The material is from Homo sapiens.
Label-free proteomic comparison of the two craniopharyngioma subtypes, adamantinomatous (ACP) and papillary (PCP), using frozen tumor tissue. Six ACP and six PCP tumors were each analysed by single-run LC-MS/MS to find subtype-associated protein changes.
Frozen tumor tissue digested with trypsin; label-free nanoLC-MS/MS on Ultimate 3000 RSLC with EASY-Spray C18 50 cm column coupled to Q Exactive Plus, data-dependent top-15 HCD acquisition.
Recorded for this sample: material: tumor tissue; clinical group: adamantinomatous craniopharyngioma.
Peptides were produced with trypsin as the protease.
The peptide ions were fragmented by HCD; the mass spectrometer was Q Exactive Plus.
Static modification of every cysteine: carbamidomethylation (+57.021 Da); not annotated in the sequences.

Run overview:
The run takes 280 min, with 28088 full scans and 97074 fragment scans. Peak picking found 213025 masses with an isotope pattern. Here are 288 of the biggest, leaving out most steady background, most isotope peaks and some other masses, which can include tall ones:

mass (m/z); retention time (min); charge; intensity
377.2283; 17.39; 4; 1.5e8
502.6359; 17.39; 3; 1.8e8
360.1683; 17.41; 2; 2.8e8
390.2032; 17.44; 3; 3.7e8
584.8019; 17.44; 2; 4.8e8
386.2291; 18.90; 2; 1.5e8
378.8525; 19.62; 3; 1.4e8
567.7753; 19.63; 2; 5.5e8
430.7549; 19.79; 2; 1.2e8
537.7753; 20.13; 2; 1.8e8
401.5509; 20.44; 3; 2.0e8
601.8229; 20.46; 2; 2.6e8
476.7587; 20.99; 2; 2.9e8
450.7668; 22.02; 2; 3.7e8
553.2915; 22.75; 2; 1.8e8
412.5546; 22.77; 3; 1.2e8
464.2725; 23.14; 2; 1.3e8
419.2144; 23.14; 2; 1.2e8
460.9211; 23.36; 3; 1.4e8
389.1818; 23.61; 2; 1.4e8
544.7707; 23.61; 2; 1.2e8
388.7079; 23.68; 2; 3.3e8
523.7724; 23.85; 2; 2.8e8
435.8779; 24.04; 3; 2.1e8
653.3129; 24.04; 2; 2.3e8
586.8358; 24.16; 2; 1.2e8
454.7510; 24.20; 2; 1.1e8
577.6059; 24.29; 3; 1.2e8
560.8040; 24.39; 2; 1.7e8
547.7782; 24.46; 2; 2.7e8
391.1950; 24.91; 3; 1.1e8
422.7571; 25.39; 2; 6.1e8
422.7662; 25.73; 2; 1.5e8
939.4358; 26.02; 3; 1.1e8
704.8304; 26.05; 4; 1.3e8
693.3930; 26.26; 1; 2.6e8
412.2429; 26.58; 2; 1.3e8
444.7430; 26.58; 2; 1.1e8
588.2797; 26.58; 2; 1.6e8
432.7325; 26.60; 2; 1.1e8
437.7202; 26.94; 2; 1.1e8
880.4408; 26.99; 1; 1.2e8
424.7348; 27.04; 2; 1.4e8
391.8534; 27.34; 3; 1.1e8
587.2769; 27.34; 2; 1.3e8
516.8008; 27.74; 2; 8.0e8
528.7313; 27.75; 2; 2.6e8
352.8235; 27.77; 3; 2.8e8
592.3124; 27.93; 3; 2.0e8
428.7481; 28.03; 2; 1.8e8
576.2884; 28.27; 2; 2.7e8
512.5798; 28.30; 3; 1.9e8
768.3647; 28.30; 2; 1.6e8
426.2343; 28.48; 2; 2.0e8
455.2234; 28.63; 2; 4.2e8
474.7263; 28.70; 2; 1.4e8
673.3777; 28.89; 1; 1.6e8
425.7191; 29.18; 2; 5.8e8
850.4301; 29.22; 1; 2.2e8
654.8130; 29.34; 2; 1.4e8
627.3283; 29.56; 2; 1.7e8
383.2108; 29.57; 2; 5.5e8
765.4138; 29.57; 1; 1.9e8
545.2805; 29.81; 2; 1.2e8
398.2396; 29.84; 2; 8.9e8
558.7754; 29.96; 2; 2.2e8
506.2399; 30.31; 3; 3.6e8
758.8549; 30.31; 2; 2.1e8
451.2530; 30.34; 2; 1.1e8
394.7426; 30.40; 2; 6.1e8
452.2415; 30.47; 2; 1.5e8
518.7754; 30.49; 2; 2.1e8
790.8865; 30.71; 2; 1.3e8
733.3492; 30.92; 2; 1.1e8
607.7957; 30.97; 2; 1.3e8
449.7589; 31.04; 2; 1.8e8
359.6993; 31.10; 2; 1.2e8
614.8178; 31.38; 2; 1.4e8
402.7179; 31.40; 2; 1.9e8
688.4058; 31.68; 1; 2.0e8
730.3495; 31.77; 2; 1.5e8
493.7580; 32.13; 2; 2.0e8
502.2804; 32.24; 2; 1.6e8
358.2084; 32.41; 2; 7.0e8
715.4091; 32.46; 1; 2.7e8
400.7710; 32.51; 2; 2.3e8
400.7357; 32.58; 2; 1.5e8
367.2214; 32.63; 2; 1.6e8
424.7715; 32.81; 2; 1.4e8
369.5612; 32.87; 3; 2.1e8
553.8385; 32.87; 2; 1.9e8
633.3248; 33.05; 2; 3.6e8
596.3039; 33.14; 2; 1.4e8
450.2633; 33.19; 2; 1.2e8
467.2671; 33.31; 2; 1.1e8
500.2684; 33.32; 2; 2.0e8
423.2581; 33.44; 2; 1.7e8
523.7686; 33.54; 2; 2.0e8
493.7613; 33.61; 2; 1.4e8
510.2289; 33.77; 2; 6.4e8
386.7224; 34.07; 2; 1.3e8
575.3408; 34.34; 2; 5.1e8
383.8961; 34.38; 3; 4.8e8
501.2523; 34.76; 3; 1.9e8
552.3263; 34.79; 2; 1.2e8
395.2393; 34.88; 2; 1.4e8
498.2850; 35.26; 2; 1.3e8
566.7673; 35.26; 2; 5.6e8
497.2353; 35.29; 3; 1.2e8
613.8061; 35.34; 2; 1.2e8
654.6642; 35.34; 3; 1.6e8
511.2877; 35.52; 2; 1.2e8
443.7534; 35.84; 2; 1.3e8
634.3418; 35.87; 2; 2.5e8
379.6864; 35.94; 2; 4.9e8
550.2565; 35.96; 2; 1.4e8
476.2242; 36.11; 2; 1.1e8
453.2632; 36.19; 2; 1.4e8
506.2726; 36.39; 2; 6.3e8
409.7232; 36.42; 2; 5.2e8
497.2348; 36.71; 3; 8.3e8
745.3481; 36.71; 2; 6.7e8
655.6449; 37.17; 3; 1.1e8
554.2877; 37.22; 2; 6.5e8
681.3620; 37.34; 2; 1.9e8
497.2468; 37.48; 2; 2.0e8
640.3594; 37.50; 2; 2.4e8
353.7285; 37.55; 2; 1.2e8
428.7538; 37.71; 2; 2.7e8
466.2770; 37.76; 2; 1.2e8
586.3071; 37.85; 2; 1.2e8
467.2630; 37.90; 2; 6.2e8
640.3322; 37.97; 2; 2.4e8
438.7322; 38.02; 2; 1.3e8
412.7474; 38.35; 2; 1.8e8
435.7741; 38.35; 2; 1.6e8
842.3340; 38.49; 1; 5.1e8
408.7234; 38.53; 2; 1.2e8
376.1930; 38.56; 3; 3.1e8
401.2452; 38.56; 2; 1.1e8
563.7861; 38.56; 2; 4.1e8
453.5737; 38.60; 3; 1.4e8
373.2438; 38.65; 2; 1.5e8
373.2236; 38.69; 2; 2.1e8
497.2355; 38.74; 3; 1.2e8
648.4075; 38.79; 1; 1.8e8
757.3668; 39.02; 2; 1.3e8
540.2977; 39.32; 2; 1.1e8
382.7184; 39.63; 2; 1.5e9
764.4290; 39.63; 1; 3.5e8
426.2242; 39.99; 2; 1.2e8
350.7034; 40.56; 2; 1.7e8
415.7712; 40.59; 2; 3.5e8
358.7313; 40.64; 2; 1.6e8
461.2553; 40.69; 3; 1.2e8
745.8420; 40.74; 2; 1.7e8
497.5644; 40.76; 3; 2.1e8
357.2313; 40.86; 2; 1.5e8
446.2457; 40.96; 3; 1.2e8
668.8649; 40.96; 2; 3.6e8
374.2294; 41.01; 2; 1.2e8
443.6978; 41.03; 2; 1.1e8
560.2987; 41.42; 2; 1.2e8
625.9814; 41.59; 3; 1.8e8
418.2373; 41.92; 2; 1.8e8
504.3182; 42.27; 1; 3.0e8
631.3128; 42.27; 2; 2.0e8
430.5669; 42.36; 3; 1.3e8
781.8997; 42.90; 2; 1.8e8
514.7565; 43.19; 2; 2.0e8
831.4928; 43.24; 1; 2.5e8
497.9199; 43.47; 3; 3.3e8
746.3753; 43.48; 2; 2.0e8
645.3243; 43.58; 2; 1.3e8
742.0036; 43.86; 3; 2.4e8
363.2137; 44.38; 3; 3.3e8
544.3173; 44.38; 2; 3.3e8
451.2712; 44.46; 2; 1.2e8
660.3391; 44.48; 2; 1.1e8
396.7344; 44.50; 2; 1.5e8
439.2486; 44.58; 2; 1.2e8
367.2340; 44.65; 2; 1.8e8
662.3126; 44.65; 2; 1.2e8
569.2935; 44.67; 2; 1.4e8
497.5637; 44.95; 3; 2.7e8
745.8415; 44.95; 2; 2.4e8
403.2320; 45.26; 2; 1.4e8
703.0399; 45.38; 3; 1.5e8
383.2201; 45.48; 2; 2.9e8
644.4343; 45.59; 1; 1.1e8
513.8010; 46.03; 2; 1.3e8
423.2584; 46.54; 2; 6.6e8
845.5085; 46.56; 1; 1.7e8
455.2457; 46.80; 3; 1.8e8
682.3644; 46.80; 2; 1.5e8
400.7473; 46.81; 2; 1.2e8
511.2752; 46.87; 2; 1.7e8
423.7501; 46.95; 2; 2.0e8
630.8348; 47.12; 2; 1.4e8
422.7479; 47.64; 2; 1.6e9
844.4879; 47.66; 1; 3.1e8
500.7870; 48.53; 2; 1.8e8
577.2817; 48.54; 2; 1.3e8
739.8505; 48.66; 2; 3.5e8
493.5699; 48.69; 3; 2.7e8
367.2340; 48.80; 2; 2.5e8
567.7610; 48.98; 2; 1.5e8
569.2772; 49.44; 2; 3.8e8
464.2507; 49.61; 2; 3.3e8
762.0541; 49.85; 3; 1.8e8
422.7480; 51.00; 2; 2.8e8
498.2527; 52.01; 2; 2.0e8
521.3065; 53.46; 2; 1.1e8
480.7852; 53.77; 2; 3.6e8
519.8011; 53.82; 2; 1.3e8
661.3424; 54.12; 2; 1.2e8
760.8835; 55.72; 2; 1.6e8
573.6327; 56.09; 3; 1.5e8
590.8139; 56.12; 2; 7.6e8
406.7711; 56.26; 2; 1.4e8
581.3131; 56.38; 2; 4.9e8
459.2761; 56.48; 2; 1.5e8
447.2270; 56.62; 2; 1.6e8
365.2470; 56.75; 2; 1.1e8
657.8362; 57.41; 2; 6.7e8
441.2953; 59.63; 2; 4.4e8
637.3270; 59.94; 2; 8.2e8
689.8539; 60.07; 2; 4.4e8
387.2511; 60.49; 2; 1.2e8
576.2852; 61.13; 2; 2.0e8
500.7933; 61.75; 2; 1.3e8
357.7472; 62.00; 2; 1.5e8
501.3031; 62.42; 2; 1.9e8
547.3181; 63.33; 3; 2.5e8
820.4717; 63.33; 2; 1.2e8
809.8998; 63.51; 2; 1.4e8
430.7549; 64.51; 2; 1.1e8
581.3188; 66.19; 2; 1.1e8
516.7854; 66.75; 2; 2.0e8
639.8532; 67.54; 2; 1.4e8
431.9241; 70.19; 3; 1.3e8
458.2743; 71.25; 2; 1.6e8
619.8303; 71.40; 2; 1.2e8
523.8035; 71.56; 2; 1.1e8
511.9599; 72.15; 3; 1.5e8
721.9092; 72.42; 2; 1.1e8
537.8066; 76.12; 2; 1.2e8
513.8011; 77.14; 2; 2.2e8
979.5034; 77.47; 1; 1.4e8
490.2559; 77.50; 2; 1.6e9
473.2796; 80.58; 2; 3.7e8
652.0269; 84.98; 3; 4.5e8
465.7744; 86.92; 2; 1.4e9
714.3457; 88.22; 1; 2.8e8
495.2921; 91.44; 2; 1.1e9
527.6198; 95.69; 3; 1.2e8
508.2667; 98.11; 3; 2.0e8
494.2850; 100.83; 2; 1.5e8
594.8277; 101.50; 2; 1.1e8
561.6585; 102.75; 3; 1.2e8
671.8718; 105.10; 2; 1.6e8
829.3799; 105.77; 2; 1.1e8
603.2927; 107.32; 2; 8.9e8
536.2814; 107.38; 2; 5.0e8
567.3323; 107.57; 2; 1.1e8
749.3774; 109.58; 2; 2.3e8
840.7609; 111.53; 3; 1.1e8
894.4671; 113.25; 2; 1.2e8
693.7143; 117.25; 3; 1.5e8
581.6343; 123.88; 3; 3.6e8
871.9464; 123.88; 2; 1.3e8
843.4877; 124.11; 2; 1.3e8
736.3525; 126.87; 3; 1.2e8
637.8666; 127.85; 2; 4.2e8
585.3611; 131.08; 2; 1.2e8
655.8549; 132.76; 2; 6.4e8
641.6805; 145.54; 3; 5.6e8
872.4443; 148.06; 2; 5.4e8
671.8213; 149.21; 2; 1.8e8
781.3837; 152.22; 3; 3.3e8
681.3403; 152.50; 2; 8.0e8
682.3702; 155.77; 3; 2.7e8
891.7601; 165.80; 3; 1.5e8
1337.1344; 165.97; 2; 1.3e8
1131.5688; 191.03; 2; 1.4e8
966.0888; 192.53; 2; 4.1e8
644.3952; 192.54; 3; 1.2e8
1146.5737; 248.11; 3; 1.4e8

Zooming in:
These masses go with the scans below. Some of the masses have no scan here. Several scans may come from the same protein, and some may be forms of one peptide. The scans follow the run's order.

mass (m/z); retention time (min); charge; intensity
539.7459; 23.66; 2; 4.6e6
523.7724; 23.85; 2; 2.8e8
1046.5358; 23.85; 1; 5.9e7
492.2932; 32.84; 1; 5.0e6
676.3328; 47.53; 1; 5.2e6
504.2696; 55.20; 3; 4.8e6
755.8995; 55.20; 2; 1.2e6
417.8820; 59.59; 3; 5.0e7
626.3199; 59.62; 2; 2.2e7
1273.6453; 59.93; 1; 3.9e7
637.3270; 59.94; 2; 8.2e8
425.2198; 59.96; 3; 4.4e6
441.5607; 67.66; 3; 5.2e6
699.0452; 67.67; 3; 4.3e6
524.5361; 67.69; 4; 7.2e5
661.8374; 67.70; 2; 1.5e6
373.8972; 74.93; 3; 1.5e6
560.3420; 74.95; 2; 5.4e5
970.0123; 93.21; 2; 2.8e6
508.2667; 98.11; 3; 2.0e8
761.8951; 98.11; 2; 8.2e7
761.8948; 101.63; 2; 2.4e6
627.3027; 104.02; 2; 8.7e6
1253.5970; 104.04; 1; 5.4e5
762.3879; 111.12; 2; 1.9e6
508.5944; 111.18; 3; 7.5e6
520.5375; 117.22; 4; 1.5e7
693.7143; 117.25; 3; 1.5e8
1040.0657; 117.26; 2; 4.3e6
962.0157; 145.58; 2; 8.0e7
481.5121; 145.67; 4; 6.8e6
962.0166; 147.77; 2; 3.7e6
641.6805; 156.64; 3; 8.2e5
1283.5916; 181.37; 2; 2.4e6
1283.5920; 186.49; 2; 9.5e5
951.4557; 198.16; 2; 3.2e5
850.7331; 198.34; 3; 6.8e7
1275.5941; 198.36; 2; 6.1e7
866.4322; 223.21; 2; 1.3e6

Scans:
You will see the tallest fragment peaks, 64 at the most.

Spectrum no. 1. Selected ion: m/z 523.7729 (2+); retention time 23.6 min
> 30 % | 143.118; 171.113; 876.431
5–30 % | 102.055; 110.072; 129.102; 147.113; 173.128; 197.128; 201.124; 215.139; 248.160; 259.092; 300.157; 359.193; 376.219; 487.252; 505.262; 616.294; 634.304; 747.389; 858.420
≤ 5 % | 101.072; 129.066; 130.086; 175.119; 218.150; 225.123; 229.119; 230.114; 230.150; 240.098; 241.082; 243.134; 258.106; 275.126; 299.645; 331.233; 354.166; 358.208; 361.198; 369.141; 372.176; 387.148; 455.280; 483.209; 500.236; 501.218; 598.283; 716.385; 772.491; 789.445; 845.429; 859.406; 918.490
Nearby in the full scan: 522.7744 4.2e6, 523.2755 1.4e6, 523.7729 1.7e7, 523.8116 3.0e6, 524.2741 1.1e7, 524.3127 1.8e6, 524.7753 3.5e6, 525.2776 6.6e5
Identified fragments: immonium Q (101.072), immonium E (102.055), y1-H2O+ (129.102), y1-NH3+ (130.086), a2+ (143.118), y1+ (147.113), b2+ (171.113), int VE-CO (201.124), int EI-CO (215.139), int EI-H2O (225.123), int VE (229.119), int QT (230.114), y2-H2O+ (230.150), int EE-H2O (241.082), int EI (243.134), y2+ (248.160), int EE (259.092), b3+ (300.157), int EIE-H2O (354.166), y3-H2O+ (358.208), y3-NH3+ (359.193), int EIE (372.176), y3+ (376.219), y4-H2O+ (487.252), int IEEQ (500.236), int EIEE (501.218), y4+ (505.262), y5-H2O+ (616.294), y5+ (634.304), y6+ (747.389), y7-H2O+ (858.420), y7-NH3+ (859.406), y7+ (876.431)
Sequences that fit:
* AVEIEEQTK (0.99)
Source protein: Prolactin (PRL, P01236)

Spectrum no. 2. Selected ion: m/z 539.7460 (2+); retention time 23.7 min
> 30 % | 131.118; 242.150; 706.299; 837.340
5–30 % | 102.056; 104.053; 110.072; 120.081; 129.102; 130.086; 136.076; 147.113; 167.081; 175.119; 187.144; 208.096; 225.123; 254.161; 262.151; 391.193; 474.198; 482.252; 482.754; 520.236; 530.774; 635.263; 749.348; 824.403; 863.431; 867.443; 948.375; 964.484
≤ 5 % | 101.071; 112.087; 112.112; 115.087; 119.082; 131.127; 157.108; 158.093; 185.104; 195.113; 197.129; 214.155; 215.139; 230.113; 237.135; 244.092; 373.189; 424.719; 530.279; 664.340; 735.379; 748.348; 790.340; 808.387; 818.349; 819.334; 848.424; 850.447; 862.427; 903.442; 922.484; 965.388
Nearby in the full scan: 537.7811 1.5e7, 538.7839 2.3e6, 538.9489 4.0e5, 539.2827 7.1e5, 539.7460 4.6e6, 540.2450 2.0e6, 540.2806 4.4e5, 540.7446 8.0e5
Identified fragments: immonium Q (101.071), immonium E (102.056), immonium M (104.053), immonium R-NH3 (112.087), y1-H2O+ (157.108), y1-NH3+ (158.093), y1+ (175.119), a2+ (214.155), b2-NH3+ (225.123), b2+ (242.150), y2+ (262.151), b3+ (373.189), y3+ (391.193), y8-H2O++ (474.198), y4+ (520.236), y5+ (635.263), y6+ (706.299), y7-H2O+ (819.334), y7+ (837.340), y8-NH3+ (948.375)
Sequences that fit:
* LQMADEESR (0.99)
Source protein: Prolactin (PRL, P01236)

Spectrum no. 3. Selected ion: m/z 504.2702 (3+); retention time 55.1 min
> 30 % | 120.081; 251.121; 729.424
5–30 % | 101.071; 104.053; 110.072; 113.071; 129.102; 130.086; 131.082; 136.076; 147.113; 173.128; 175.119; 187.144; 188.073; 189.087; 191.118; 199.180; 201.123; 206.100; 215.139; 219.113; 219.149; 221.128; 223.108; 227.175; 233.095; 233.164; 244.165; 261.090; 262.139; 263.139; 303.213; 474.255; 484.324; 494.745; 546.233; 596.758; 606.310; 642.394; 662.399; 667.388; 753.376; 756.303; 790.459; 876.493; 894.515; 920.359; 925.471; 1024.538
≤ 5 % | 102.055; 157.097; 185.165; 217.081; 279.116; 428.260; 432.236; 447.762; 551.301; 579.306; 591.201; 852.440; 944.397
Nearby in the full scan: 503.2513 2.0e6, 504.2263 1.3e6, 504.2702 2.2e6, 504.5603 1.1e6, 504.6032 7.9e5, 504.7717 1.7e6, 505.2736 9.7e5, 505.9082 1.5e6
Identified fragments: immonium Q (101.071), immonium E (102.055), immonium M (104.053), immonium H (110.072), y1-H2O+ (129.102), y1-NH3+ (130.086), y1+ (147.113), a2+ (233.095), b2+ (261.090), y4+ (474.255), y8+ (925.471), y9+ (1024.538)
Sequences that fit:
* MELIVSQVHPETK (0.85)
* another sequence or form (0.15)
Source protein: Prolactin (PRL, P01236)

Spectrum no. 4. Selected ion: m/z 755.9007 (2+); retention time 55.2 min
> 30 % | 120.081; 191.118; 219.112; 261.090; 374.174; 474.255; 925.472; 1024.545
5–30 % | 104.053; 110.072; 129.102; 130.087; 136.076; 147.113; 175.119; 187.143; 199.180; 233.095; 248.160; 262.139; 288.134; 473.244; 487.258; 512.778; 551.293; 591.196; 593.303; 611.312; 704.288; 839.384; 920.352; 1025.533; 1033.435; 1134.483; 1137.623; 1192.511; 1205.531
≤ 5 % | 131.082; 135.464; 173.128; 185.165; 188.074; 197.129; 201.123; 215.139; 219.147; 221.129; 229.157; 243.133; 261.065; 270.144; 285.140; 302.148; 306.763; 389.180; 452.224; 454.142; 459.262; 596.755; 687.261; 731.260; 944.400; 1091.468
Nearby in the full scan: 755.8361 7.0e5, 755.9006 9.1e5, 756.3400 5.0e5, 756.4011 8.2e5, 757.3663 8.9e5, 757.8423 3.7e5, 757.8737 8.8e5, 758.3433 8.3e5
The same neutral mass as scan 3, in a different charge state and at about the same time. Shared peaks include that scan's b2+, y1+, y4+, y8+ and y9+.
Identified fragments: immonium M (104.053), immonium H (110.072), y1-H2O+ (129.102), y1-NH3+ (130.087), y1+ (147.113), int EL-CO (215.139), a2+ (233.095), int EL (243.133), y2+ (248.160), b2+ (261.090), b3+ (374.174), int SQVH (452.224), a4+ (459.262), y4+ (474.255), b4+ (487.258), y9++ (512.778), y5-H2O+ (593.303), y5+ (611.312), y8+ (925.472), y9+ (1024.545), y10+ (1137.623)
Sequences that fit:
* MELIVSQVHPETK (0.99)
Source protein: Prolactin (PRL, P01236)

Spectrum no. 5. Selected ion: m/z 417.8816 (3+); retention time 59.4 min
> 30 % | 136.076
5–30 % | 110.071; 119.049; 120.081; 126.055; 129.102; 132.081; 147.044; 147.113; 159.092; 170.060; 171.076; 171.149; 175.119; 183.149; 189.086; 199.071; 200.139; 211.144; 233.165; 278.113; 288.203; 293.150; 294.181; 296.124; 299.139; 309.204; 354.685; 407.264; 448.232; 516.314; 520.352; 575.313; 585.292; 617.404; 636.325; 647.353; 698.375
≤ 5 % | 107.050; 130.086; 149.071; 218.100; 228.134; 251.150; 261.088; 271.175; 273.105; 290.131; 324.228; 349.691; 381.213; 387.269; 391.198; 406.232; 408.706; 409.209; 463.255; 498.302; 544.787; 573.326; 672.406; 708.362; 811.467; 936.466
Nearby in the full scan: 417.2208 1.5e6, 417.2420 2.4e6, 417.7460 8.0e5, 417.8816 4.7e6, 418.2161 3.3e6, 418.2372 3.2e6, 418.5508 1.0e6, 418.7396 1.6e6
Identified fragments: immonium H (110.071), immonium Y (136.076), y1+ (175.119), y2-NH3+ (271.175), y2+ (288.203), y4++ (293.150), a2+ (299.139), y5++ (349.691), int YNL (391.198), y6++ (406.232), y3+ (448.232), y7++ (463.255), y8++ (544.787), y4+ (585.292), y5+ (698.375), y6+ (811.467)
Sequences that fit:
* YYNLLHCLR (0.99)
Source protein: Prolactin (PRL, P01236)

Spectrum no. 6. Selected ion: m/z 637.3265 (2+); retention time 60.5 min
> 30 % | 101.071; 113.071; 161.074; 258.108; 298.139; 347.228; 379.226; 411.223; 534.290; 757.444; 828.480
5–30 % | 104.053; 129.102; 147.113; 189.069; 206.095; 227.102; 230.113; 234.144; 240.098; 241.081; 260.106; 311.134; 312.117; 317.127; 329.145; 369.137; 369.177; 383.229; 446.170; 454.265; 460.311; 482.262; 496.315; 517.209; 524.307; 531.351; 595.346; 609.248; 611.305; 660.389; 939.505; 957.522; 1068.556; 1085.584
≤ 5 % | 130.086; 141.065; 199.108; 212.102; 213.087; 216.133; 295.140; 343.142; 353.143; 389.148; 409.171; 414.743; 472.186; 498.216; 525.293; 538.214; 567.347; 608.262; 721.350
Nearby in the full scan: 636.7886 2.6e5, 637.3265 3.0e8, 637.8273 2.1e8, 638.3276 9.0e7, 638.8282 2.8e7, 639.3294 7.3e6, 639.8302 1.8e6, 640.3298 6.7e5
Identified fragments: immonium Q (101.071), immonium M (104.053), y1-H2O+ (129.102), y1-NH3+ (130.086), y1+ (147.113), a2+ (161.074), b2+ (189.069), int PE-CO (199.108), y2-H2O+ (216.133), int PE (227.102), int QE-CO (230.113), y2+ (234.144), int QE-H2O (240.098), int QE (258.108), int MQ (260.106), int EAP (298.139), int QEA-H2O (311.134), b3+ (317.127), int QEA (329.145), y3+ (347.228), int APEA (369.177), y7++ (379.226), int MQE (389.148), int PEAI (411.223), y8++ (414.743), b4+ (446.170), y4+ (460.311), b5+ (517.209), int PEAIL (524.307), y5+ (531.351), y10-H2O++ (534.290), y6+ (660.389), y7+ (757.444), y8+ (828.480), y9-H2O+ (939.505), y9+ (957.522), y10-NH3+ (1068.556), y10+ (1085.584)
Sequences that fit:
* GMQEAPEAILSK (0.99)
Source protein: Prolactin (PRL, P01236)

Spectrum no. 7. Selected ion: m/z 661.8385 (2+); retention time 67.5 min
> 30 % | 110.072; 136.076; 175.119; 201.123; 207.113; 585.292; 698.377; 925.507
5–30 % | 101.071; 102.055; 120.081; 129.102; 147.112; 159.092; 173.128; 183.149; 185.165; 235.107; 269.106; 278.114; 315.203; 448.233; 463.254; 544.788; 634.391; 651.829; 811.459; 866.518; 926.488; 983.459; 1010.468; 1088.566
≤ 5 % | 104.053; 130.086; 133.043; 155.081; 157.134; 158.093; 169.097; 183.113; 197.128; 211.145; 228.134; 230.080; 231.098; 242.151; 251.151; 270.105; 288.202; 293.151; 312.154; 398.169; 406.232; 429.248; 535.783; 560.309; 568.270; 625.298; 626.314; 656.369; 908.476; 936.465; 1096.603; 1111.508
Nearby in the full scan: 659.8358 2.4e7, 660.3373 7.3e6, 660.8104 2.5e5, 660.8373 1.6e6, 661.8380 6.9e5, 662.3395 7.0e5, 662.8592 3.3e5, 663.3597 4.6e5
Compared with scan 5, this peptide measures about 71.04 Da heavier. The peaks in common include that scan's y2+, y3+, y4+, y5+, y6+, y6++, y7++ and y8++.
Identified fragments: immonium H (110.072), immonium C(cam) (133.043), immonium Y (136.076), y1-NH3+ (158.093), y1+ (175.119), a2+ (207.113), int NL (228.134), b2+ (235.107), int LH (251.151), int YN (278.114), y2+ (288.202), b3+ (398.169), y6++ (406.232), y3+ (448.233), y7++ (463.254), y8++ (544.788), y4-NH3+ (568.270), y4+ (585.292), b5+ (625.298), y9++ (626.314), y5+ (698.377), y6+ (811.459), y7-NH3+ (908.476), y7+ (925.507), y8+ (1088.566)
Sequences that fit:
* AYYNLLHCLR (0.99)
Source protein: Prolactin (PRL, P01236)

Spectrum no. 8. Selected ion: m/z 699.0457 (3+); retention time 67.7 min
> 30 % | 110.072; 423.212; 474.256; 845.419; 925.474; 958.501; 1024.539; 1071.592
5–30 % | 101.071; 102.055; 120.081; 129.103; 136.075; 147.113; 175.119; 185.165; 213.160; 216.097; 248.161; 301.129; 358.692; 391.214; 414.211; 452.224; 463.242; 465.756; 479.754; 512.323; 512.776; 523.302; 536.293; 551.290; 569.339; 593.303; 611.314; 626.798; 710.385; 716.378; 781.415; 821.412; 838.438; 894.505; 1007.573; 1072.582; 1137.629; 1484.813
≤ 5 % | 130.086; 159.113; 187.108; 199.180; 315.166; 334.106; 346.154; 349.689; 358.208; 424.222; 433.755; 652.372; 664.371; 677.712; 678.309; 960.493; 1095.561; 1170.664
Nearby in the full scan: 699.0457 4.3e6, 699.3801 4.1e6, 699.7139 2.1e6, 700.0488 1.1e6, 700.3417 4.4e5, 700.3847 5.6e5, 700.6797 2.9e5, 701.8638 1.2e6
Relative to scan 3, the neutral mass is about 584.33 Da heavier. Recurring here: scan 3's y1+, y4+, y8+ and y9+. Shifted by that mass: scan 3's b2+ to 845.419 (b7+ here).
Identified fragments: immonium Q (101.071), immonium E (102.055), immonium H (110.072), y1-H2O+ (129.103), y1-NH3+ (130.086), y1+ (147.113), int VS-CO (159.113), int IV-CO (185.165), int VS (187.108), int IV (213.160), int SQ (216.097), y2+ (248.161), int VSQ (315.166), int EGM[+15.9949] (334.106), b6-H2O++ (349.689), b6++ (358.692), b7-H2O++ (414.211), b7++ (423.212), int SQVH (452.224), y8++ (463.242), y4+ (474.256), b8++ (479.754), b4+ (512.323), y9++ (512.776), b9++ (536.293), b5+ (569.339), y5-H2O+ (593.303), y5+ (611.314), p-CH4SO+++ (677.712), y6+ (710.385), b6+ (716.378), b7-CH4SO+ (781.415), y7-NH3+ (821.412), y7+ (838.438), b7+ (845.419), b8-CH4SO+ (894.505), y8+ (925.474), b8+ (958.501), y9+ (1024.539), b9+ (1071.592), y10+ (1137.629), b10+ (1170.664), b13+ (1484.813)
Sequences that fit:
* RLLEGM[+15.9949]ELIVSQVHPETK (0.99)
Source protein: Prolactin (PRL, P01236)

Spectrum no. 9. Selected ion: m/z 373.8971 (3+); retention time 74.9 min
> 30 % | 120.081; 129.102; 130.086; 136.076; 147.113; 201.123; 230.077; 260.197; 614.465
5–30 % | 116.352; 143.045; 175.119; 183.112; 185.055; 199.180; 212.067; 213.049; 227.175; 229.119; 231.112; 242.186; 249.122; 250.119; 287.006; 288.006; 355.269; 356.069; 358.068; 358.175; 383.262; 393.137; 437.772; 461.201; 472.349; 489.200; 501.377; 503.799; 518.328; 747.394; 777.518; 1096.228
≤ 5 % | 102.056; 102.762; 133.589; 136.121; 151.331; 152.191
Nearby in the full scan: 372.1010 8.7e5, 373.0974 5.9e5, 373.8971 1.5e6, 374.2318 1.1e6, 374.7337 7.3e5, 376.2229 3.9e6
Identified fragments: y1-H2O+ (129.102), y1-NH3+ (130.086), immonium Y (136.076), y1+ (147.113), int LL-CO (199.180), a2+ (201.123), int LL (227.175), b2+ (229.119), int DN (230.077), y2-H2O+ (242.186), y2+ (260.197), y3-H2O+ (355.269), int DNY (393.137), y7-NH3++ (437.772), b4-NH3+ (489.200), y4+ (501.377), y8++ (503.799), y5+ (614.465), b6+ (747.394), y6+ (777.518)
Sequences that fit:
* IDNYLKLLK (0.99)
Source protein: Prolactin (PRL, P01236)

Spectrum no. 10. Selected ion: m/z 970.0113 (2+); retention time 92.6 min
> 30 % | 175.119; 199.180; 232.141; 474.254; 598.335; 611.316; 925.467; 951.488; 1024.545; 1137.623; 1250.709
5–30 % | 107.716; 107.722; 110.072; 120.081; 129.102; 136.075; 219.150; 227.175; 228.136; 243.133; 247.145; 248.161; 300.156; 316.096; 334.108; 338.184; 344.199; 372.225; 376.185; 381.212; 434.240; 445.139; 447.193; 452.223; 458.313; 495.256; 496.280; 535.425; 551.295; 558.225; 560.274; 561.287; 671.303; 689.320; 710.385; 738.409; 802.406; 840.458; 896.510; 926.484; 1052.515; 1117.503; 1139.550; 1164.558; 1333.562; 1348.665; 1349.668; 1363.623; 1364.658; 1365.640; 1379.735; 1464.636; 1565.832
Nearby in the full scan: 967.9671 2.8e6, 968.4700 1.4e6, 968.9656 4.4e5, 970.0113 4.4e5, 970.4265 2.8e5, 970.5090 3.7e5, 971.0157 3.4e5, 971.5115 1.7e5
Relative to scan 8, the neutral mass is about 156.11 Da lighter. Shared peaks include that scan's y2+, y4+, y5+, y6+, y8+, y9+ and y10+. Shifted by that mass: scan 8's b6+ to 560.274 (b5+ here), b7+ to 689.320 (b6+ here), b8+ to 802.406 (b7+ here).
Identified fragments: immonium H (110.072), y1-H2O+ (129.102), a2+ (199.180), b2+ (227.175), int QV (228.136), int LE (243.133), y2+ (248.161), int LEG (300.156), int EGM[+15.9949]-H2O (316.096), int EGM[+15.9949] (334.108), int LEGM[+15.9949] (447.193), int SQVH (452.223), y4+ (474.254), b5-CH4SO+ (496.280), b5+ (560.274), y5+ (611.316), b6-H2O+ (671.303), b6+ (689.320), y6+ (710.385), b7+ (802.406), y8+ (925.467), y9+ (1024.545), y10+ (1137.623), y11+ (1250.709), y12+ (1379.735)
Sequences that fit:
* LLEGM[+15.9949]ELIVSQVHPETK (0.99)
Source protein: Prolactin (PRL, P01236)

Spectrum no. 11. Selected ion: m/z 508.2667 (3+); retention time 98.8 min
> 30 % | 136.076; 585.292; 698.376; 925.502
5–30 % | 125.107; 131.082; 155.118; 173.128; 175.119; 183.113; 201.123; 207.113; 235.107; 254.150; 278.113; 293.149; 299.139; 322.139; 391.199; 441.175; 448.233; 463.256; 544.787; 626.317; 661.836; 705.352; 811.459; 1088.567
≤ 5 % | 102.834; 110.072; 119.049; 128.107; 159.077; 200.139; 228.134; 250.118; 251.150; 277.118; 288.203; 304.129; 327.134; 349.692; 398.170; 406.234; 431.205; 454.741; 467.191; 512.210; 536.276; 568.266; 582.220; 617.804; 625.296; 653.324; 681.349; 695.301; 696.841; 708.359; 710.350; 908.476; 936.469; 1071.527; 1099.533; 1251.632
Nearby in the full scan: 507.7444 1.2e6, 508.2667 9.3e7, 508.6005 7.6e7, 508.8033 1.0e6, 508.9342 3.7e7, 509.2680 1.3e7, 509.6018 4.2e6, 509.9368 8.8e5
Compared with scan 7, the neutral mass is about 200.12 Da heavier. Shared peaks include that scan's y5+, y6+, y6++, y7+, y7++, y8+, y8++ and y9++.
Identified fragments: immonium H (110.072), int SA-CO (131.082), immonium Y (136.076), int SA (159.077), a2+ (173.128), y1+ (175.119), b2-H2O+ (183.113), int NL-CO (200.139), b2+ (201.123), int AY-CO (207.113), int NL (228.134), int AY (235.107), int YN-CO (250.118), int LH (251.150), b3-H2O+ (254.150), int YN (278.113), y2+ (288.203), y4++ (293.149), int YY-CO (299.139), int SAY-H2O (304.129), int SAY (322.139), int YY (327.134), y5++ (349.692), int YNL (391.199), int AYY (398.170), y6++ (406.234), y3-NH3+ (431.205), int YYN (441.175), y3+ (448.233), y7-NH3++ (454.741), y7++ (463.256), int AYYN (512.210), y8-NH3++ (536.276), y8++ (544.787), y4-NH3+ (568.266), y4+ (585.292), y9-NH3++ (617.804), y9++ (626.317), y10-NH3++ (653.324), y10++ (661.836), y5-NH3+ (681.349), b6-NH3+ (695.301), y11-NH3++ (696.841), y5+ (698.376), y11++ (705.352), y6+ (811.459), y7-NH3+ (908.476), y7+ (925.502), y8+ (1088.567), y9+ (1251.632)
Sequences that fit:
* LSAYYNLLHCLR (0.99)
Source protein: Prolactin (PRL, P01236)

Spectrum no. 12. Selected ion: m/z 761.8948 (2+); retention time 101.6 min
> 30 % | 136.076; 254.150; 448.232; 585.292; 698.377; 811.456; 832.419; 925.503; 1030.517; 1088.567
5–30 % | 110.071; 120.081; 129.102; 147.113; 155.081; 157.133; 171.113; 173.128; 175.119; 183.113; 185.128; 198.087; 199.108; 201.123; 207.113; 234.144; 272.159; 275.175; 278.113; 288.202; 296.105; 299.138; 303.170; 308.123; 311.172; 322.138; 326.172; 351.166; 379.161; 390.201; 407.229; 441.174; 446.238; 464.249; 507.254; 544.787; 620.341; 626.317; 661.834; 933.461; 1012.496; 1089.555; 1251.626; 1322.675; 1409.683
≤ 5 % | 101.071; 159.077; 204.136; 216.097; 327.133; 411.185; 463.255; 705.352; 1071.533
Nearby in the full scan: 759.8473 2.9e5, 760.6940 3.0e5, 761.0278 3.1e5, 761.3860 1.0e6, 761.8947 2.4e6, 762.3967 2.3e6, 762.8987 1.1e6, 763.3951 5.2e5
Same neutral mass as scan 11, at another charge, but 3 min later. The peaks in common include that scan's y7+, y7++, y8+, y8++, y9+, y9++, y10++ and y11++.
Identified fragments: immonium H (110.071), immonium Y (136.076), int SA (159.077), a2+ (173.128), y1+ (175.119), b2-H2O+ (183.113), b2+ (201.123), b3-H2O+ (254.150), b3+ (272.159), int YN (278.113), y2+ (288.202), int YY-CO (299.138), int SAY (322.138), int YY (327.133), int YYN (441.174), y3+ (448.232), y7++ (463.255), y8++ (544.787), y4+ (585.292), y9++ (626.317), y10++ (661.834), y5+ (698.377), y11++ (705.352), y6+ (811.456), y7+ (925.503), y8-NH3+ (1071.533), y8+ (1088.567), y9+ (1251.626), y10+ (1322.675), y11+ (1409.683)
Sequences that fit:
* LSAYYNLLHCLR (0.99)
Source protein: Prolactin (PRL, P01236)

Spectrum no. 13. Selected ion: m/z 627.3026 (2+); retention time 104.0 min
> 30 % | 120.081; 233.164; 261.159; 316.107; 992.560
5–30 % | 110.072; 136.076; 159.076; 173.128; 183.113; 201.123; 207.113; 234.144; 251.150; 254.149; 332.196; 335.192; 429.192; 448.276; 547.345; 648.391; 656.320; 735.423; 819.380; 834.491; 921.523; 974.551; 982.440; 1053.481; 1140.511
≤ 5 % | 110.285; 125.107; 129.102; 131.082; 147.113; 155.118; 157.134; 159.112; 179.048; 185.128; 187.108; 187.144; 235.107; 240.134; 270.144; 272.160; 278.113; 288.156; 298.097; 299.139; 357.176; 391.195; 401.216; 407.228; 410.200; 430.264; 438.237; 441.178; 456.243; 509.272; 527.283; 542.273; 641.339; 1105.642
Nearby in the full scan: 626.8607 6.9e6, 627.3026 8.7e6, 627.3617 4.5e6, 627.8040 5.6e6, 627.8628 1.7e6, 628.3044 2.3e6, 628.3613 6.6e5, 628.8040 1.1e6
Against scan 12, the neutral mass is about 269.18 Da lighter. Recurring here: that scan's b2+ and b3+. Shifted by that mass: scan 12's y3+ to 179.048 (y1+ here), y4+ to 316.107 (y2+ here), y5+ to 429.192 (y3+ here), y6+ to 542.273 (y4+ here), y7+ to 656.320 (y5+ here).
Identified fragments: immonium H (110.072), immonium Y (136.076), a2+ (173.128), y1+ (179.048), b2-H2O+ (183.113), b2+ (201.123), b3-H2O+ (254.149), b3+ (272.160), y2-H2O+ (298.097), y2+ (316.107), int YNL (391.195), y3+ (429.192), int YYN (441.178), y4+ (542.273), y5+ (656.320), y6+ (819.380), y7+ (982.440), y8+ (1053.481), y9+ (1140.511)
Sequences that fit:
* LSAYYNLLHC (0.99)
Source protein: Prolactin (PRL, P01236)

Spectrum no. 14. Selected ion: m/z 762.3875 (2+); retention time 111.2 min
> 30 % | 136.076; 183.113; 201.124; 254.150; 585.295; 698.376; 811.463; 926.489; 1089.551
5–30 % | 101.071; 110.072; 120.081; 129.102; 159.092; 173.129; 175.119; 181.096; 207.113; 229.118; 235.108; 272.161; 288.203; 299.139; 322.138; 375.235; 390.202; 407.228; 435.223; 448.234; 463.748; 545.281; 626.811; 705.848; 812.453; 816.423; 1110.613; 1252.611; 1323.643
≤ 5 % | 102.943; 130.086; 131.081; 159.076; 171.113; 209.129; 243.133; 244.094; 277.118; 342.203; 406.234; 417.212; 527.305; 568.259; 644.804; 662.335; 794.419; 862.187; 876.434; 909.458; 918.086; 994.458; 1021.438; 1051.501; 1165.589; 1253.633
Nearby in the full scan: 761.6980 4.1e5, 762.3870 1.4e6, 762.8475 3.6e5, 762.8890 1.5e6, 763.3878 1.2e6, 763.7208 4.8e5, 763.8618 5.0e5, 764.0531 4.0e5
Compared with scan 11, the neutral mass is about 0.98 Da heavier. The peaks in common include scan 11's b2+, y1+, y2+, y3+, y4+, y5+, y6+ and y6++. Shifted by that mass, divided by the ion's charge: that scan's y7+ to 926.489, y7++ to 463.748, y8+ to 1089.551, y8++ to 545.281, y9+ to 1252.611.
Identified fragments: immonium H (110.072), int SA-CO (131.081), immonium Y (136.076), int SA (159.076), a2+ (173.129), y1+ (175.119), b2-H2O+ (183.113), b2+ (201.124), int AY-CO (207.113), int N[+0.9840]L (229.118), int AY (235.108), b3-H2O+ (254.150), b3+ (272.161), y2+ (288.203), int SAY (322.138), int N[+0.9840]LL (342.203), y6++ (406.234), a4+ (407.228), b4-H2O+ (417.212), b4+ (435.223), y3+ (448.234), y7++ (463.748), y8++ (545.281), y4+ (585.295), y9++ (626.811), y10++ (662.335), y5+ (698.376), y11++ (705.848), y6+ (811.463), y7-NH3+ (909.458), y7+ (926.489), y8+ (1089.551), y9+ (1252.611), y10+ (1323.643)
Sequences that fit:
* LSAYYN[+0.9840]LLHCLR (0.99)
Source protein: Prolactin (PRL, P01236)

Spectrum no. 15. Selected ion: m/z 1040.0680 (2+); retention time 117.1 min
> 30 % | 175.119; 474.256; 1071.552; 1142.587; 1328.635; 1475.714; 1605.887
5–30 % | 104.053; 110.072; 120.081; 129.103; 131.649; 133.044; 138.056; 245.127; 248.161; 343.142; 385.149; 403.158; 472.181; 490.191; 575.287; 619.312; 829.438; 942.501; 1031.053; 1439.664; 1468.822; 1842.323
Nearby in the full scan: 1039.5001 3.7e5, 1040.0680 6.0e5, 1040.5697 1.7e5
Against scan 8, this peptide measures about 15.99 Da lighter. Recurring here: scan 8's y2+ and y4+. Shifted by that mass: scan 8's b7+ to 829.438, b8+ to 942.501, b13+ to 1468.822.
Identified fragments: immonium M (104.053), immonium H (110.072), y1-H2O+ (129.103), y2+ (248.161), y4+ (474.256), b7+ (829.438), b8+ (942.501), p-H2O++ (1031.053), b13+ (1468.822), b14+ (1605.887)
Sequences that fit:
* RLLEGMELIVSQVHPETK (0.90)
Source protein: Prolactin (PRL, P01236)

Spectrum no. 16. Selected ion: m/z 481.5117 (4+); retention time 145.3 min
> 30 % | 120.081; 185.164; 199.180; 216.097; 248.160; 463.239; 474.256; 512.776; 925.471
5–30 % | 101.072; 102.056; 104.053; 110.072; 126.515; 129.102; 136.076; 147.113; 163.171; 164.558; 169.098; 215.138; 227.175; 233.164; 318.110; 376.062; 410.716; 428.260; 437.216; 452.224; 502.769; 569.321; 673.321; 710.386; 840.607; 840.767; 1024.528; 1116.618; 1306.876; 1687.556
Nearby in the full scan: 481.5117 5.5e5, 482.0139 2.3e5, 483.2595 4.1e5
Compared with scan 10, this peptide measures about 15.99 Da lighter. Recurring here: scan 10's b2+, y2+, y4+, y6+, y8+ and y9+. Shifted by that mass: scan 10's b6+ to 673.321.
Identified fragments: immonium Q (101.072), immonium E (102.056), immonium M (104.053), immonium H (110.072), y1-H2O+ (129.102), y1+ (147.113), a2+ (199.180), int SQ (216.097), b2+ (227.175), y2+ (248.160), int EGM (318.110), y7-H2O++ (410.716), int SQVH (452.224), y8++ (463.239), y4+ (474.256), y9++ (512.776), y10++ (569.321), b6+ (673.321), y6+ (710.386), y8+ (925.471), y9+ (1024.528)
Sequences that fit:
* LLEGMELIVSQVHPETK (0.99)
Source protein: Prolactin (PRL, P01236)

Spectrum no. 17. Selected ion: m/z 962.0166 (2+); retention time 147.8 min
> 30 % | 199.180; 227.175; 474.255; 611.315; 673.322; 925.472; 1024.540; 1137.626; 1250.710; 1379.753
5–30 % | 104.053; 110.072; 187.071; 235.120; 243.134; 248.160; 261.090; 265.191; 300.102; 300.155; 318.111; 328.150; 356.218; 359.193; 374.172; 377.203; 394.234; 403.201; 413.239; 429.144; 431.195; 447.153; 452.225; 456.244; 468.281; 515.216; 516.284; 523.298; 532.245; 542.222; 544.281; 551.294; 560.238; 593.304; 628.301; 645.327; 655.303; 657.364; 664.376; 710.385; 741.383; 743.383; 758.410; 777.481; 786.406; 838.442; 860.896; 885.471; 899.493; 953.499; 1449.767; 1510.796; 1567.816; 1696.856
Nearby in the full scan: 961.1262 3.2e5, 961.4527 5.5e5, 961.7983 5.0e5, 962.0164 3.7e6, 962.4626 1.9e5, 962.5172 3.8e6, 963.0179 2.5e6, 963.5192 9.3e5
The same neutral mass as scan 16, at another charge, but 2 min later. Recurring here: scan 16's b2+, b6+, y2+, y4+, y6+, y8+ and y9+.
Identified fragments: immonium M (104.053), immonium H (110.072), int EG (187.071), a2+ (199.180), b2+ (227.175), int HP (235.120), int LE (243.134), y2+ (248.160), int ME (261.090), int EGM-H2O (300.102), int LEG (300.155), int EGM (318.111), int PET (328.150), b3+ (356.218), y3-H2O+ (359.193), int MEL (374.172), y3+ (377.203), b4+ (413.239), int LEGM (431.195), int EGME (447.153), int SQVH (452.225), y4-H2O+ (456.244), y4+ (474.255), a5+ (516.284), b5+ (544.281), y5-H2O+ (593.304), y5+ (611.315), a6+ (645.327), b6+ (673.322), y6+ (710.385), a7+ (758.410), b7+ (786.406), y7+ (838.442), b8+ (899.493), y8+ (925.472), p-NH3++ (953.499), y9+ (1024.540), y10+ (1137.626), y11+ (1250.710), y12+ (1379.753), b13+ (1449.767), y13+ (1510.796), y14+ (1567.816), y15+ (1696.856)
Sequences that fit:
* LLEGMELIVSQVHPETK (0.99)
Source protein: Prolactin (PRL, P01236)

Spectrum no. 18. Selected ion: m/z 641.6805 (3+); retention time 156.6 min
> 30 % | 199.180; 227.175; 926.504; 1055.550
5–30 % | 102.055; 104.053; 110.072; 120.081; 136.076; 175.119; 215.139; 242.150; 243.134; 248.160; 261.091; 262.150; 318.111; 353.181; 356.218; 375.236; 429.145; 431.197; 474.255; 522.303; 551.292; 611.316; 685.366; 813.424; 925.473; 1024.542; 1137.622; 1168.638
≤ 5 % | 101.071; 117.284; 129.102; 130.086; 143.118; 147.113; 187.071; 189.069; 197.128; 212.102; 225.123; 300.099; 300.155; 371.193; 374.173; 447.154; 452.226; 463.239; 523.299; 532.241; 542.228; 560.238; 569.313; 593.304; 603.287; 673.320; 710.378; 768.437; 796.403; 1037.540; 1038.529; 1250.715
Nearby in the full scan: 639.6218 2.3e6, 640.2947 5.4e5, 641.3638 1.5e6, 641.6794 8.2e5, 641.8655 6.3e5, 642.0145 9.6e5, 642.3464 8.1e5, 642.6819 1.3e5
The same neutral mass as scan 17, in a different charge state, but 9 min later. Recurring here: that scan's y2+, y4+, y5+, y6+, y8+, y9+, y10+ and y11+.
Identified fragments: immonium Q (101.071), immonium E (102.055), immonium M (104.053), immonium H (110.072), y1-H2O+ (129.102), y1-NH3+ (130.086), y1+ (147.113), int EG (187.071), int GM (189.069), a2+ (199.180), int LE-CO (215.139), int LE-H2O (225.123), b2+ (227.175), int LE (243.134), y2+ (248.160), int ME (261.091), int EGM-H2O (300.099), int LEG (300.155), int EGM (318.111), b3+ (356.218), int MEL (374.173), int LEGM (431.197), int EGME (447.154), int SQVH (452.226), y8++ (463.239), y4+ (474.255), y10++ (569.313), y5-H2O+ (593.304), y5+ (611.316), b6+ (673.320), y6+ (710.378), y8+ (925.473), y9+ (1024.542), y10+ (1137.622), y11+ (1250.715)
Sequences that fit:
* LLEGMELIVSQVHPETK (0.99)
Source protein: Prolactin (PRL, P01236)

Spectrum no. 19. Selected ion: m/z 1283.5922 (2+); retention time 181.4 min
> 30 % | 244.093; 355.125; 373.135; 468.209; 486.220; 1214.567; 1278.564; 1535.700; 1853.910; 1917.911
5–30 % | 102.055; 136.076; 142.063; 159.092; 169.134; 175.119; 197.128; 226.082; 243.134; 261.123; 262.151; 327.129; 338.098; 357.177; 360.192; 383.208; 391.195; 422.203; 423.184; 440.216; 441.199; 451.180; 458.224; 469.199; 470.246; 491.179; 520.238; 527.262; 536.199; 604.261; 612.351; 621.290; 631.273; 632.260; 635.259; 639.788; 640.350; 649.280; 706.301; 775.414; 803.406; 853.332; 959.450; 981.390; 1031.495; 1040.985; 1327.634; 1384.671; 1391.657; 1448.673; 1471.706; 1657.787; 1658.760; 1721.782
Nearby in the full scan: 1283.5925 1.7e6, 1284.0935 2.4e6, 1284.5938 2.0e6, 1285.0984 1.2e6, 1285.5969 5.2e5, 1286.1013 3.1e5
Relative to scan 2, the neutral mass is about 1487.69 Da heavier. Shared peaks include that scan's y1+, y2+, y3+, y4+, y5+ and y6+.
Identified fragments: a1+ (102.055), immonium Y (136.076), immonium W (159.092), int PV-CO (169.134), y1+ (175.119), int PV (197.128), b2-H2O+ (226.082), int EI (243.134), b2+ (244.093), int YP (261.123), y2+ (262.151), b3-H2O+ (355.125), int NEI (357.177), int YPV (360.192), b3+ (373.135), int PVW (383.208), y3+ (391.195), a4+ (458.224), b4-H2O+ (468.209), b4-NH3+ (469.199), b4+ (486.220), y4+ (520.238), int PVWSG (527.262), a5+ (621.290), b5-H2O+ (631.273), b5-NH3+ (632.260), y5+ (635.259), y11++ (639.788), int PVWSGL (640.350), b5+ (649.280), y6+ (706.301), y7+ (853.332), y17++ (959.450), y8+ (981.390), b8+ (1031.495), y18++ (1040.985), y11-CH4SO+ (1214.567), y11+ (1278.564), y13-CH4SO+ (1384.671), y12+ (1391.657), y13+ (1448.673), y14-CH4SO+ (1471.706), y14+ (1535.700), y15-CH4SO+ (1657.787), y15+ (1721.782), y17-CH4SO+ (1853.910), y17+ (1917.911)
Sequences that fit:
* ENEIYPVWSGLPSLQM[+15.9949]ADEESR (0.99)
Source protein: Prolactin (PRL, P01236)

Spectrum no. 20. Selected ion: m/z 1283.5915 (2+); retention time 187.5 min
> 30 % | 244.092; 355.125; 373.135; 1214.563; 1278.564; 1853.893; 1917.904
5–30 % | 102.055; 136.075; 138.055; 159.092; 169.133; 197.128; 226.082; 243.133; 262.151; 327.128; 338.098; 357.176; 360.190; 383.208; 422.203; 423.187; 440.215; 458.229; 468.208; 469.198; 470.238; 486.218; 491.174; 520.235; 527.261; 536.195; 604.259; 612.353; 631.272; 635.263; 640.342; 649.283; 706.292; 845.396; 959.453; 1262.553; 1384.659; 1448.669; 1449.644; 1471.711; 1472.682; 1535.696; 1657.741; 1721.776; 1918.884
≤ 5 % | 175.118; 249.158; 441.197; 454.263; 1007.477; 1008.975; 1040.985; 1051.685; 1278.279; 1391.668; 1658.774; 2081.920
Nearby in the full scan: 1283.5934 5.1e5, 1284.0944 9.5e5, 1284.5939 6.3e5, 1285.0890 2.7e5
The same precursor as scan 19, but 6 min later. Shared peaks include scan 19's y5+, y11+, y13+, y14+, y15+, y17+, y17++ and y18++.
Identified fragments: a1+ (102.055), immonium Y (136.075), immonium W (159.092), int PV-CO (169.133), y1+ (175.118), int PV (197.128), b2-H2O+ (226.082), int EI (243.133), b2+ (244.092), y2+ (262.151), b3-H2O+ (355.125), int NEI (357.176), int YPV (360.190), b3+ (373.135), int PVW (383.208), b4-H2O+ (468.208), int PVWS (470.238), b4+ (486.218), y4+ (520.235), int PVWSG (527.261), b5-H2O+ (631.272), y5+ (635.263), int PVWSGL (640.342), b5+ (649.283), b7+ (845.396), y17++ (959.453), y18++ (1040.985), y11-CH4SO+ (1214.563), y11+ (1278.564), y13+ (1448.669), y14+ (1535.696), y15+ (1721.776), y17-CH4SO+ (1853.893), y17+ (1917.904)
Sequences that fit:
* ENEIYPVWSGLPSLQM[+15.9949]ADEESR (0.99)
Source protein: Prolactin (PRL, P01236)

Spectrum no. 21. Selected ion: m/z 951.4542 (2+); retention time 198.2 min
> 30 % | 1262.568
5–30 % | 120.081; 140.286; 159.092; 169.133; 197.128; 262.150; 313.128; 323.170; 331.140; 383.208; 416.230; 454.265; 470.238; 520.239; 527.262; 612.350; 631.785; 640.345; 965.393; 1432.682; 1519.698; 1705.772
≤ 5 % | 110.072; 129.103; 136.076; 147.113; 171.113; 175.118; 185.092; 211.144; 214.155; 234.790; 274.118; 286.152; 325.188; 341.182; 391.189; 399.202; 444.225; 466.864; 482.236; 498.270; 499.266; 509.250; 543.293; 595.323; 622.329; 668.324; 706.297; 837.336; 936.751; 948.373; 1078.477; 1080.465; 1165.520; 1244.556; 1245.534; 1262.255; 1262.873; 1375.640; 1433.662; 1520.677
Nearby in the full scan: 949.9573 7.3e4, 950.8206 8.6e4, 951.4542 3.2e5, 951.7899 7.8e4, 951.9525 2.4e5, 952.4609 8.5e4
Compared with scan 2, the neutral mass is about 823.42 Da heavier. The peaks in common include scan 2's y1+, y2+, y3+, y4+, y6+ and y7+.
Identified fragments: immonium W (159.092), a2+ (169.133), int GL (171.113), y1+ (175.118), int PS (185.092), b2+ (197.128), int LP (211.144), y2+ (262.150), int WS (274.118), int VW (286.152), int WSG-H2O (313.128), int WSG (331.140), b3+ (383.208), y3+ (391.189), int WSGL (444.225), b4+ (470.238), a5+ (499.266), b5-H2O+ (509.250), y4+ (520.239), b5+ (527.262), a6+ (612.350), b6-H2O+ (622.329), y11++ (631.785), b6+ (640.345), y6+ (706.297), y7+ (837.336), y8-NH3+ (948.373), y8+ (965.393), y9+ (1078.477), y10+ (1165.520), y11-H2O+ (1244.556), y11-NH3+ (1245.534), y11+ (1262.568), y12+ (1375.640), y13+ (1432.682), y14+ (1519.698), y15+ (1705.772)
Sequences that fit:
* PVWSGLPSLQMADEESR (0.99)
Source protein: Prolactin (PRL, P01236)

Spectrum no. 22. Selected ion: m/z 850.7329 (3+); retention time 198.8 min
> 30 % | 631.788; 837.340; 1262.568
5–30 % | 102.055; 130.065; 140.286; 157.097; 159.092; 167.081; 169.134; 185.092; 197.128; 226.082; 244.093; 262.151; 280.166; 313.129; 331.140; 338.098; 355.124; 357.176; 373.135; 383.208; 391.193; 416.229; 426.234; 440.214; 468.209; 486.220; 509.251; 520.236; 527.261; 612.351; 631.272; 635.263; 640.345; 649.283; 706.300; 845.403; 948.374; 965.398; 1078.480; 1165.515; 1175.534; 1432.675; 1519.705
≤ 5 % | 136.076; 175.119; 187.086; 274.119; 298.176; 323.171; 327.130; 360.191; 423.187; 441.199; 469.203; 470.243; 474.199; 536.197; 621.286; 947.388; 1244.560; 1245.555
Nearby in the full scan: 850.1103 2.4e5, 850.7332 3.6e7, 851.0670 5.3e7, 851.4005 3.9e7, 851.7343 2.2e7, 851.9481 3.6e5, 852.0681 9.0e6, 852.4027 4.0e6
Compared with scan 20, the neutral mass is about 15.99 Da lighter. Recurring here: that scan's b3+, b4+, b5+, b7+, y1+, y2+, y4+ and y5+. Moved by the same mass: that scan's y11+ to 1262.568, y13+ to 1432.675, y14+ to 1519.705.
Identified fragments: a1+ (102.055), immonium Y (136.076), int PS-CO (157.097), immonium W (159.092), int PS-H2O (167.081), int PV-CO (169.134), y1+ (175.119), int PS (185.092), int PV (197.128), b2-H2O+ (226.082), b2+ (244.093), y2+ (262.151), int WS (274.119), int LPS-H2O (280.166), int LPS (298.176), int WSG-H2O (313.129), int WSG (331.140), b3-H2O+ (355.124), int NEI (357.176), int YPV (360.191), b3+ (373.135), int PVW (383.208), y3+ (391.193), int PSLQ (426.234), b4-H2O+ (468.209), int PVWS (470.243), y8-H2O++ (474.199), b4+ (486.220), y4+ (520.236), int PVWSG (527.261), a5+ (621.286), b5-H2O+ (631.272), y11++ (631.788), y5+ (635.263), int PVWSGL (640.345), b5+ (649.283), y6+ (706.300), y7+ (837.340), b7+ (845.403), y8-H2O+ (947.388), y8-NH3+ (948.374), y8+ (965.398), y9+ (1078.480), y10+ (1165.515), b10+ (1175.534), y11-H2O+ (1244.560), y11-H2O+ isotope (1245.555), y11+ (1262.568), y13+ (1432.675), y14+ (1519.705)
Sequences that fit:
* ENEIYPVWSGLPSLQMADEESR (0.99)
Source protein: Prolactin (PRL, P01236)

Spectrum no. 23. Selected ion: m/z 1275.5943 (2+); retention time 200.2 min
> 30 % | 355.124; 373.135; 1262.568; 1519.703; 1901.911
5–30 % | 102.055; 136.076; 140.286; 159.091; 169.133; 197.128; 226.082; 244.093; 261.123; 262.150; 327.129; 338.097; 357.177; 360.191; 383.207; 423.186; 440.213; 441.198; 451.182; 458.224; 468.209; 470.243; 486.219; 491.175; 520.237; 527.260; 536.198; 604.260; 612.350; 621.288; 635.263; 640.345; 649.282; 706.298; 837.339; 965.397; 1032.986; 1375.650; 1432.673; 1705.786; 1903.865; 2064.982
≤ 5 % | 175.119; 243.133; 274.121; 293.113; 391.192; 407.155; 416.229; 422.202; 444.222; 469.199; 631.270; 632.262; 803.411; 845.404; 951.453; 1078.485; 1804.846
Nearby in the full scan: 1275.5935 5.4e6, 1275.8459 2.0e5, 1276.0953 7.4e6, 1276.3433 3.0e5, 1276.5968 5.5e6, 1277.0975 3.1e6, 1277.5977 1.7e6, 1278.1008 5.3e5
The same neutral mass as scan 22, in a different charge state. The peaks in common include that scan's y5+, y6+, y7+, y8+, y9+, y11+, y13+ and y14+.
Identified fragments: a1+ (102.055), immonium Y (136.076), immonium W (159.091), int PV-CO (169.133), y1+ (175.119), int PV (197.128), b2-H2O+ (226.082), int EI (243.133), b2+ (244.093), int YP (261.123), y2+ (262.150), int WS (274.121), b3-H2O+ (355.124), int NEI (357.177), int YPV (360.191), b3+ (373.135), int PVW (383.207), y3+ (391.192), int WSGL (444.222), a4+ (458.224), b4-H2O+ (468.209), int PVWS (470.243), b4+ (486.219), y4+ (520.237), int PVWSG (527.260), a5+ (621.288), b5-H2O+ (631.270), b5-NH3+ (632.262), y5+ (635.263), int PVWSGL (640.345), b5+ (649.282), y6+ (706.298), y7+ (837.339), b7+ (845.404), y17++ (951.453), y8+ (965.397), y18++ (1032.986), y9+ (1078.485), y11+ (1262.568), y12+ (1375.650), y13+ (1432.673), y14+ (1519.703), y15+ (1705.786), y16+ (1804.846), y17+ (1901.911), y18+ (2064.982)
Sequences that fit:
* ENEIYPVWSGLPSLQMADEESR (0.99)
Source protein: Prolactin (PRL, P01236)

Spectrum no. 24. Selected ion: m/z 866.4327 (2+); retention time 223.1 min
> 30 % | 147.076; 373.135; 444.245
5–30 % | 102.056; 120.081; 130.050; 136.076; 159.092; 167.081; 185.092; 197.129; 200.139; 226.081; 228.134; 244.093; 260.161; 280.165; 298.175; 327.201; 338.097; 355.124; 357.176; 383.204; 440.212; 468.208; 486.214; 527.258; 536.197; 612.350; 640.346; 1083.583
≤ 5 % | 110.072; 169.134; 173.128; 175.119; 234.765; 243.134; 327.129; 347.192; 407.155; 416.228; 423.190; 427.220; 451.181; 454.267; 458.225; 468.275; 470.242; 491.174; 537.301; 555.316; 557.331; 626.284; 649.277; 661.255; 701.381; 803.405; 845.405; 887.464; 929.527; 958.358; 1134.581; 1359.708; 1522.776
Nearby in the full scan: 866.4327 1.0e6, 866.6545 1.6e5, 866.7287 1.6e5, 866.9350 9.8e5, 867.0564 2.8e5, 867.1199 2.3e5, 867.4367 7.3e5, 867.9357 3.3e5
Relative to scan 23, the neutral mass is about 818.32 Da lighter. Recurring here: scan 23's b2+, b3+, b4+, b5+ and b7+. Shifted by that mass: that scan's y8+ to 147.076 (y1+ here), y9+ to 260.161 (y2+ here), y11+ to 444.245 (y4+ here), y12+ to 557.331 (y5+ here), y14+ to 701.381 (y7+ here).
Identified fragments: a1+ (102.056), y1-NH3+ (130.050), immonium Y (136.076), y1+ (147.076), immonium W (159.092), int PS-H2O (167.081), int PV-CO (169.134), int PS (185.092), int PV (197.129), b2-H2O+ (226.081), y2-NH3+ (243.134), b2+ (244.093), y2+ (260.161), int LPS-H2O (280.165), int LPS (298.175), y3+ (347.192), b3-H2O+ (355.124), int NEI (357.176), b3+ (373.135), int PVW (383.204), y4-NH3+ (427.220), y4+ (444.245), a4+ (458.225), b4-H2O+ (468.208), int PVWS (470.242), b4+ (486.214), int PVWSG (527.258), y5+ (557.331), int PVWSGL (640.346), b5+ (649.277), y7+ (701.381), b7+ (845.405), y8+ (887.464), y10+ (1083.583)
Sequences that fit:
* ENEIYPVWSGLPSLQ (0.99)
Source protein: Prolactin (PRL, P01236)

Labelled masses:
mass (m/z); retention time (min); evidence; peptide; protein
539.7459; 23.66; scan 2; LQMADEESR; PRL
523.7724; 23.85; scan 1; AVEIEEQTK; PRL
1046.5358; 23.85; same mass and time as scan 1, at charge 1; AVEIEEQTK; PRL
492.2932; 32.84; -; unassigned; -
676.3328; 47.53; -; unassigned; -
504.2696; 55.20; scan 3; MELIVSQVHPETK; PRL
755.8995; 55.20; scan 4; MELIVSQVHPETK; PRL
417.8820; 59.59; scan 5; YYNLLHCLR; PRL
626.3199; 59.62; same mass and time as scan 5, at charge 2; YYNLLHCLR; PRL
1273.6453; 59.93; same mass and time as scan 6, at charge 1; GMQEAPEAILSK; PRL
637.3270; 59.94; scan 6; GMQEAPEAILSK; PRL
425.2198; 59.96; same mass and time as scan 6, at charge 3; GMQEAPEAILSK; PRL
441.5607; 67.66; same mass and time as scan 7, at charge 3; AYYNLLHCLR; PRL
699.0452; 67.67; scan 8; RLLEGM[+15.9949]ELIVSQVHPETK; PRL
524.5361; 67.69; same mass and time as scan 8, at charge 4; RLLEGM[+15.9949]ELIVSQVHPETK; PRL
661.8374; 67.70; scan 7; AYYNLLHCLR; PRL
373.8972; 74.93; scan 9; IDNYLKLLK; PRL
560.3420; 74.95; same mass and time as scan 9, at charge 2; IDNYLKLLK; PRL
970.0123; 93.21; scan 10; LLEGM[+15.9949]ELIVSQVHPETK; PRL
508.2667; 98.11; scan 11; LSAYYNLLHCLR; PRL
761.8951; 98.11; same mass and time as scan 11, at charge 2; LSAYYNLLHCLR; PRL
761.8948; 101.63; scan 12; LSAYYNLLHCLR; PRL
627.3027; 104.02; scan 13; LSAYYNLLHC; PRL
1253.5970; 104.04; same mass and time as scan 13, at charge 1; LSAYYNLLHC; PRL
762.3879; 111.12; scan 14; LSAYYN[+0.9840]LLHCLR; PRL
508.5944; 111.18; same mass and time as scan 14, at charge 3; LSAYYN[+0.9840]LLHCLR; PRL
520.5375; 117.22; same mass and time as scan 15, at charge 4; RLLEGMELIVSQVHPETK; PRL
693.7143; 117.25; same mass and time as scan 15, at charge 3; RLLEGMELIVSQVHPETK; PRL
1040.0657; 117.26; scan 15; RLLEGMELIVSQVHPETK; PRL
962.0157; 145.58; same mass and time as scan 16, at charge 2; LLEGMELIVSQVHPETK; PRL
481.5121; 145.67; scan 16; LLEGMELIVSQVHPETK; PRL
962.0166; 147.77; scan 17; LLEGMELIVSQVHPETK; PRL
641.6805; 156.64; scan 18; LLEGMELIVSQVHPETK; PRL
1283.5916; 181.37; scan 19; ENEIYPVWSGLPSLQM[+15.9949]ADEESR; PRL
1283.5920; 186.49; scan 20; ENEIYPVWSGLPSLQM[+15.9949]ADEESR; PRL
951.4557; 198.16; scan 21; PVWSGLPSLQMADEESR; PRL
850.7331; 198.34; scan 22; ENEIYPVWSGLPSLQMADEESR; PRL
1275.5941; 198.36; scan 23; ENEIYPVWSGLPSLQMADEESR; PRL
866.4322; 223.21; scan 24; ENEIYPVWSGLPSLQ; PRL

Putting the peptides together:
- Scans 1, 2, 3, 4, 5, 6, 7, 8, 9, 10, 11, 12, 13, 14, 15, 16, 17, 18, 19, 20, 21, 22, 23 and 24: 14 peptides of Prolactin (PRL, P01236). These scans cover residues 132-204 and 210-218 of its 227 residues.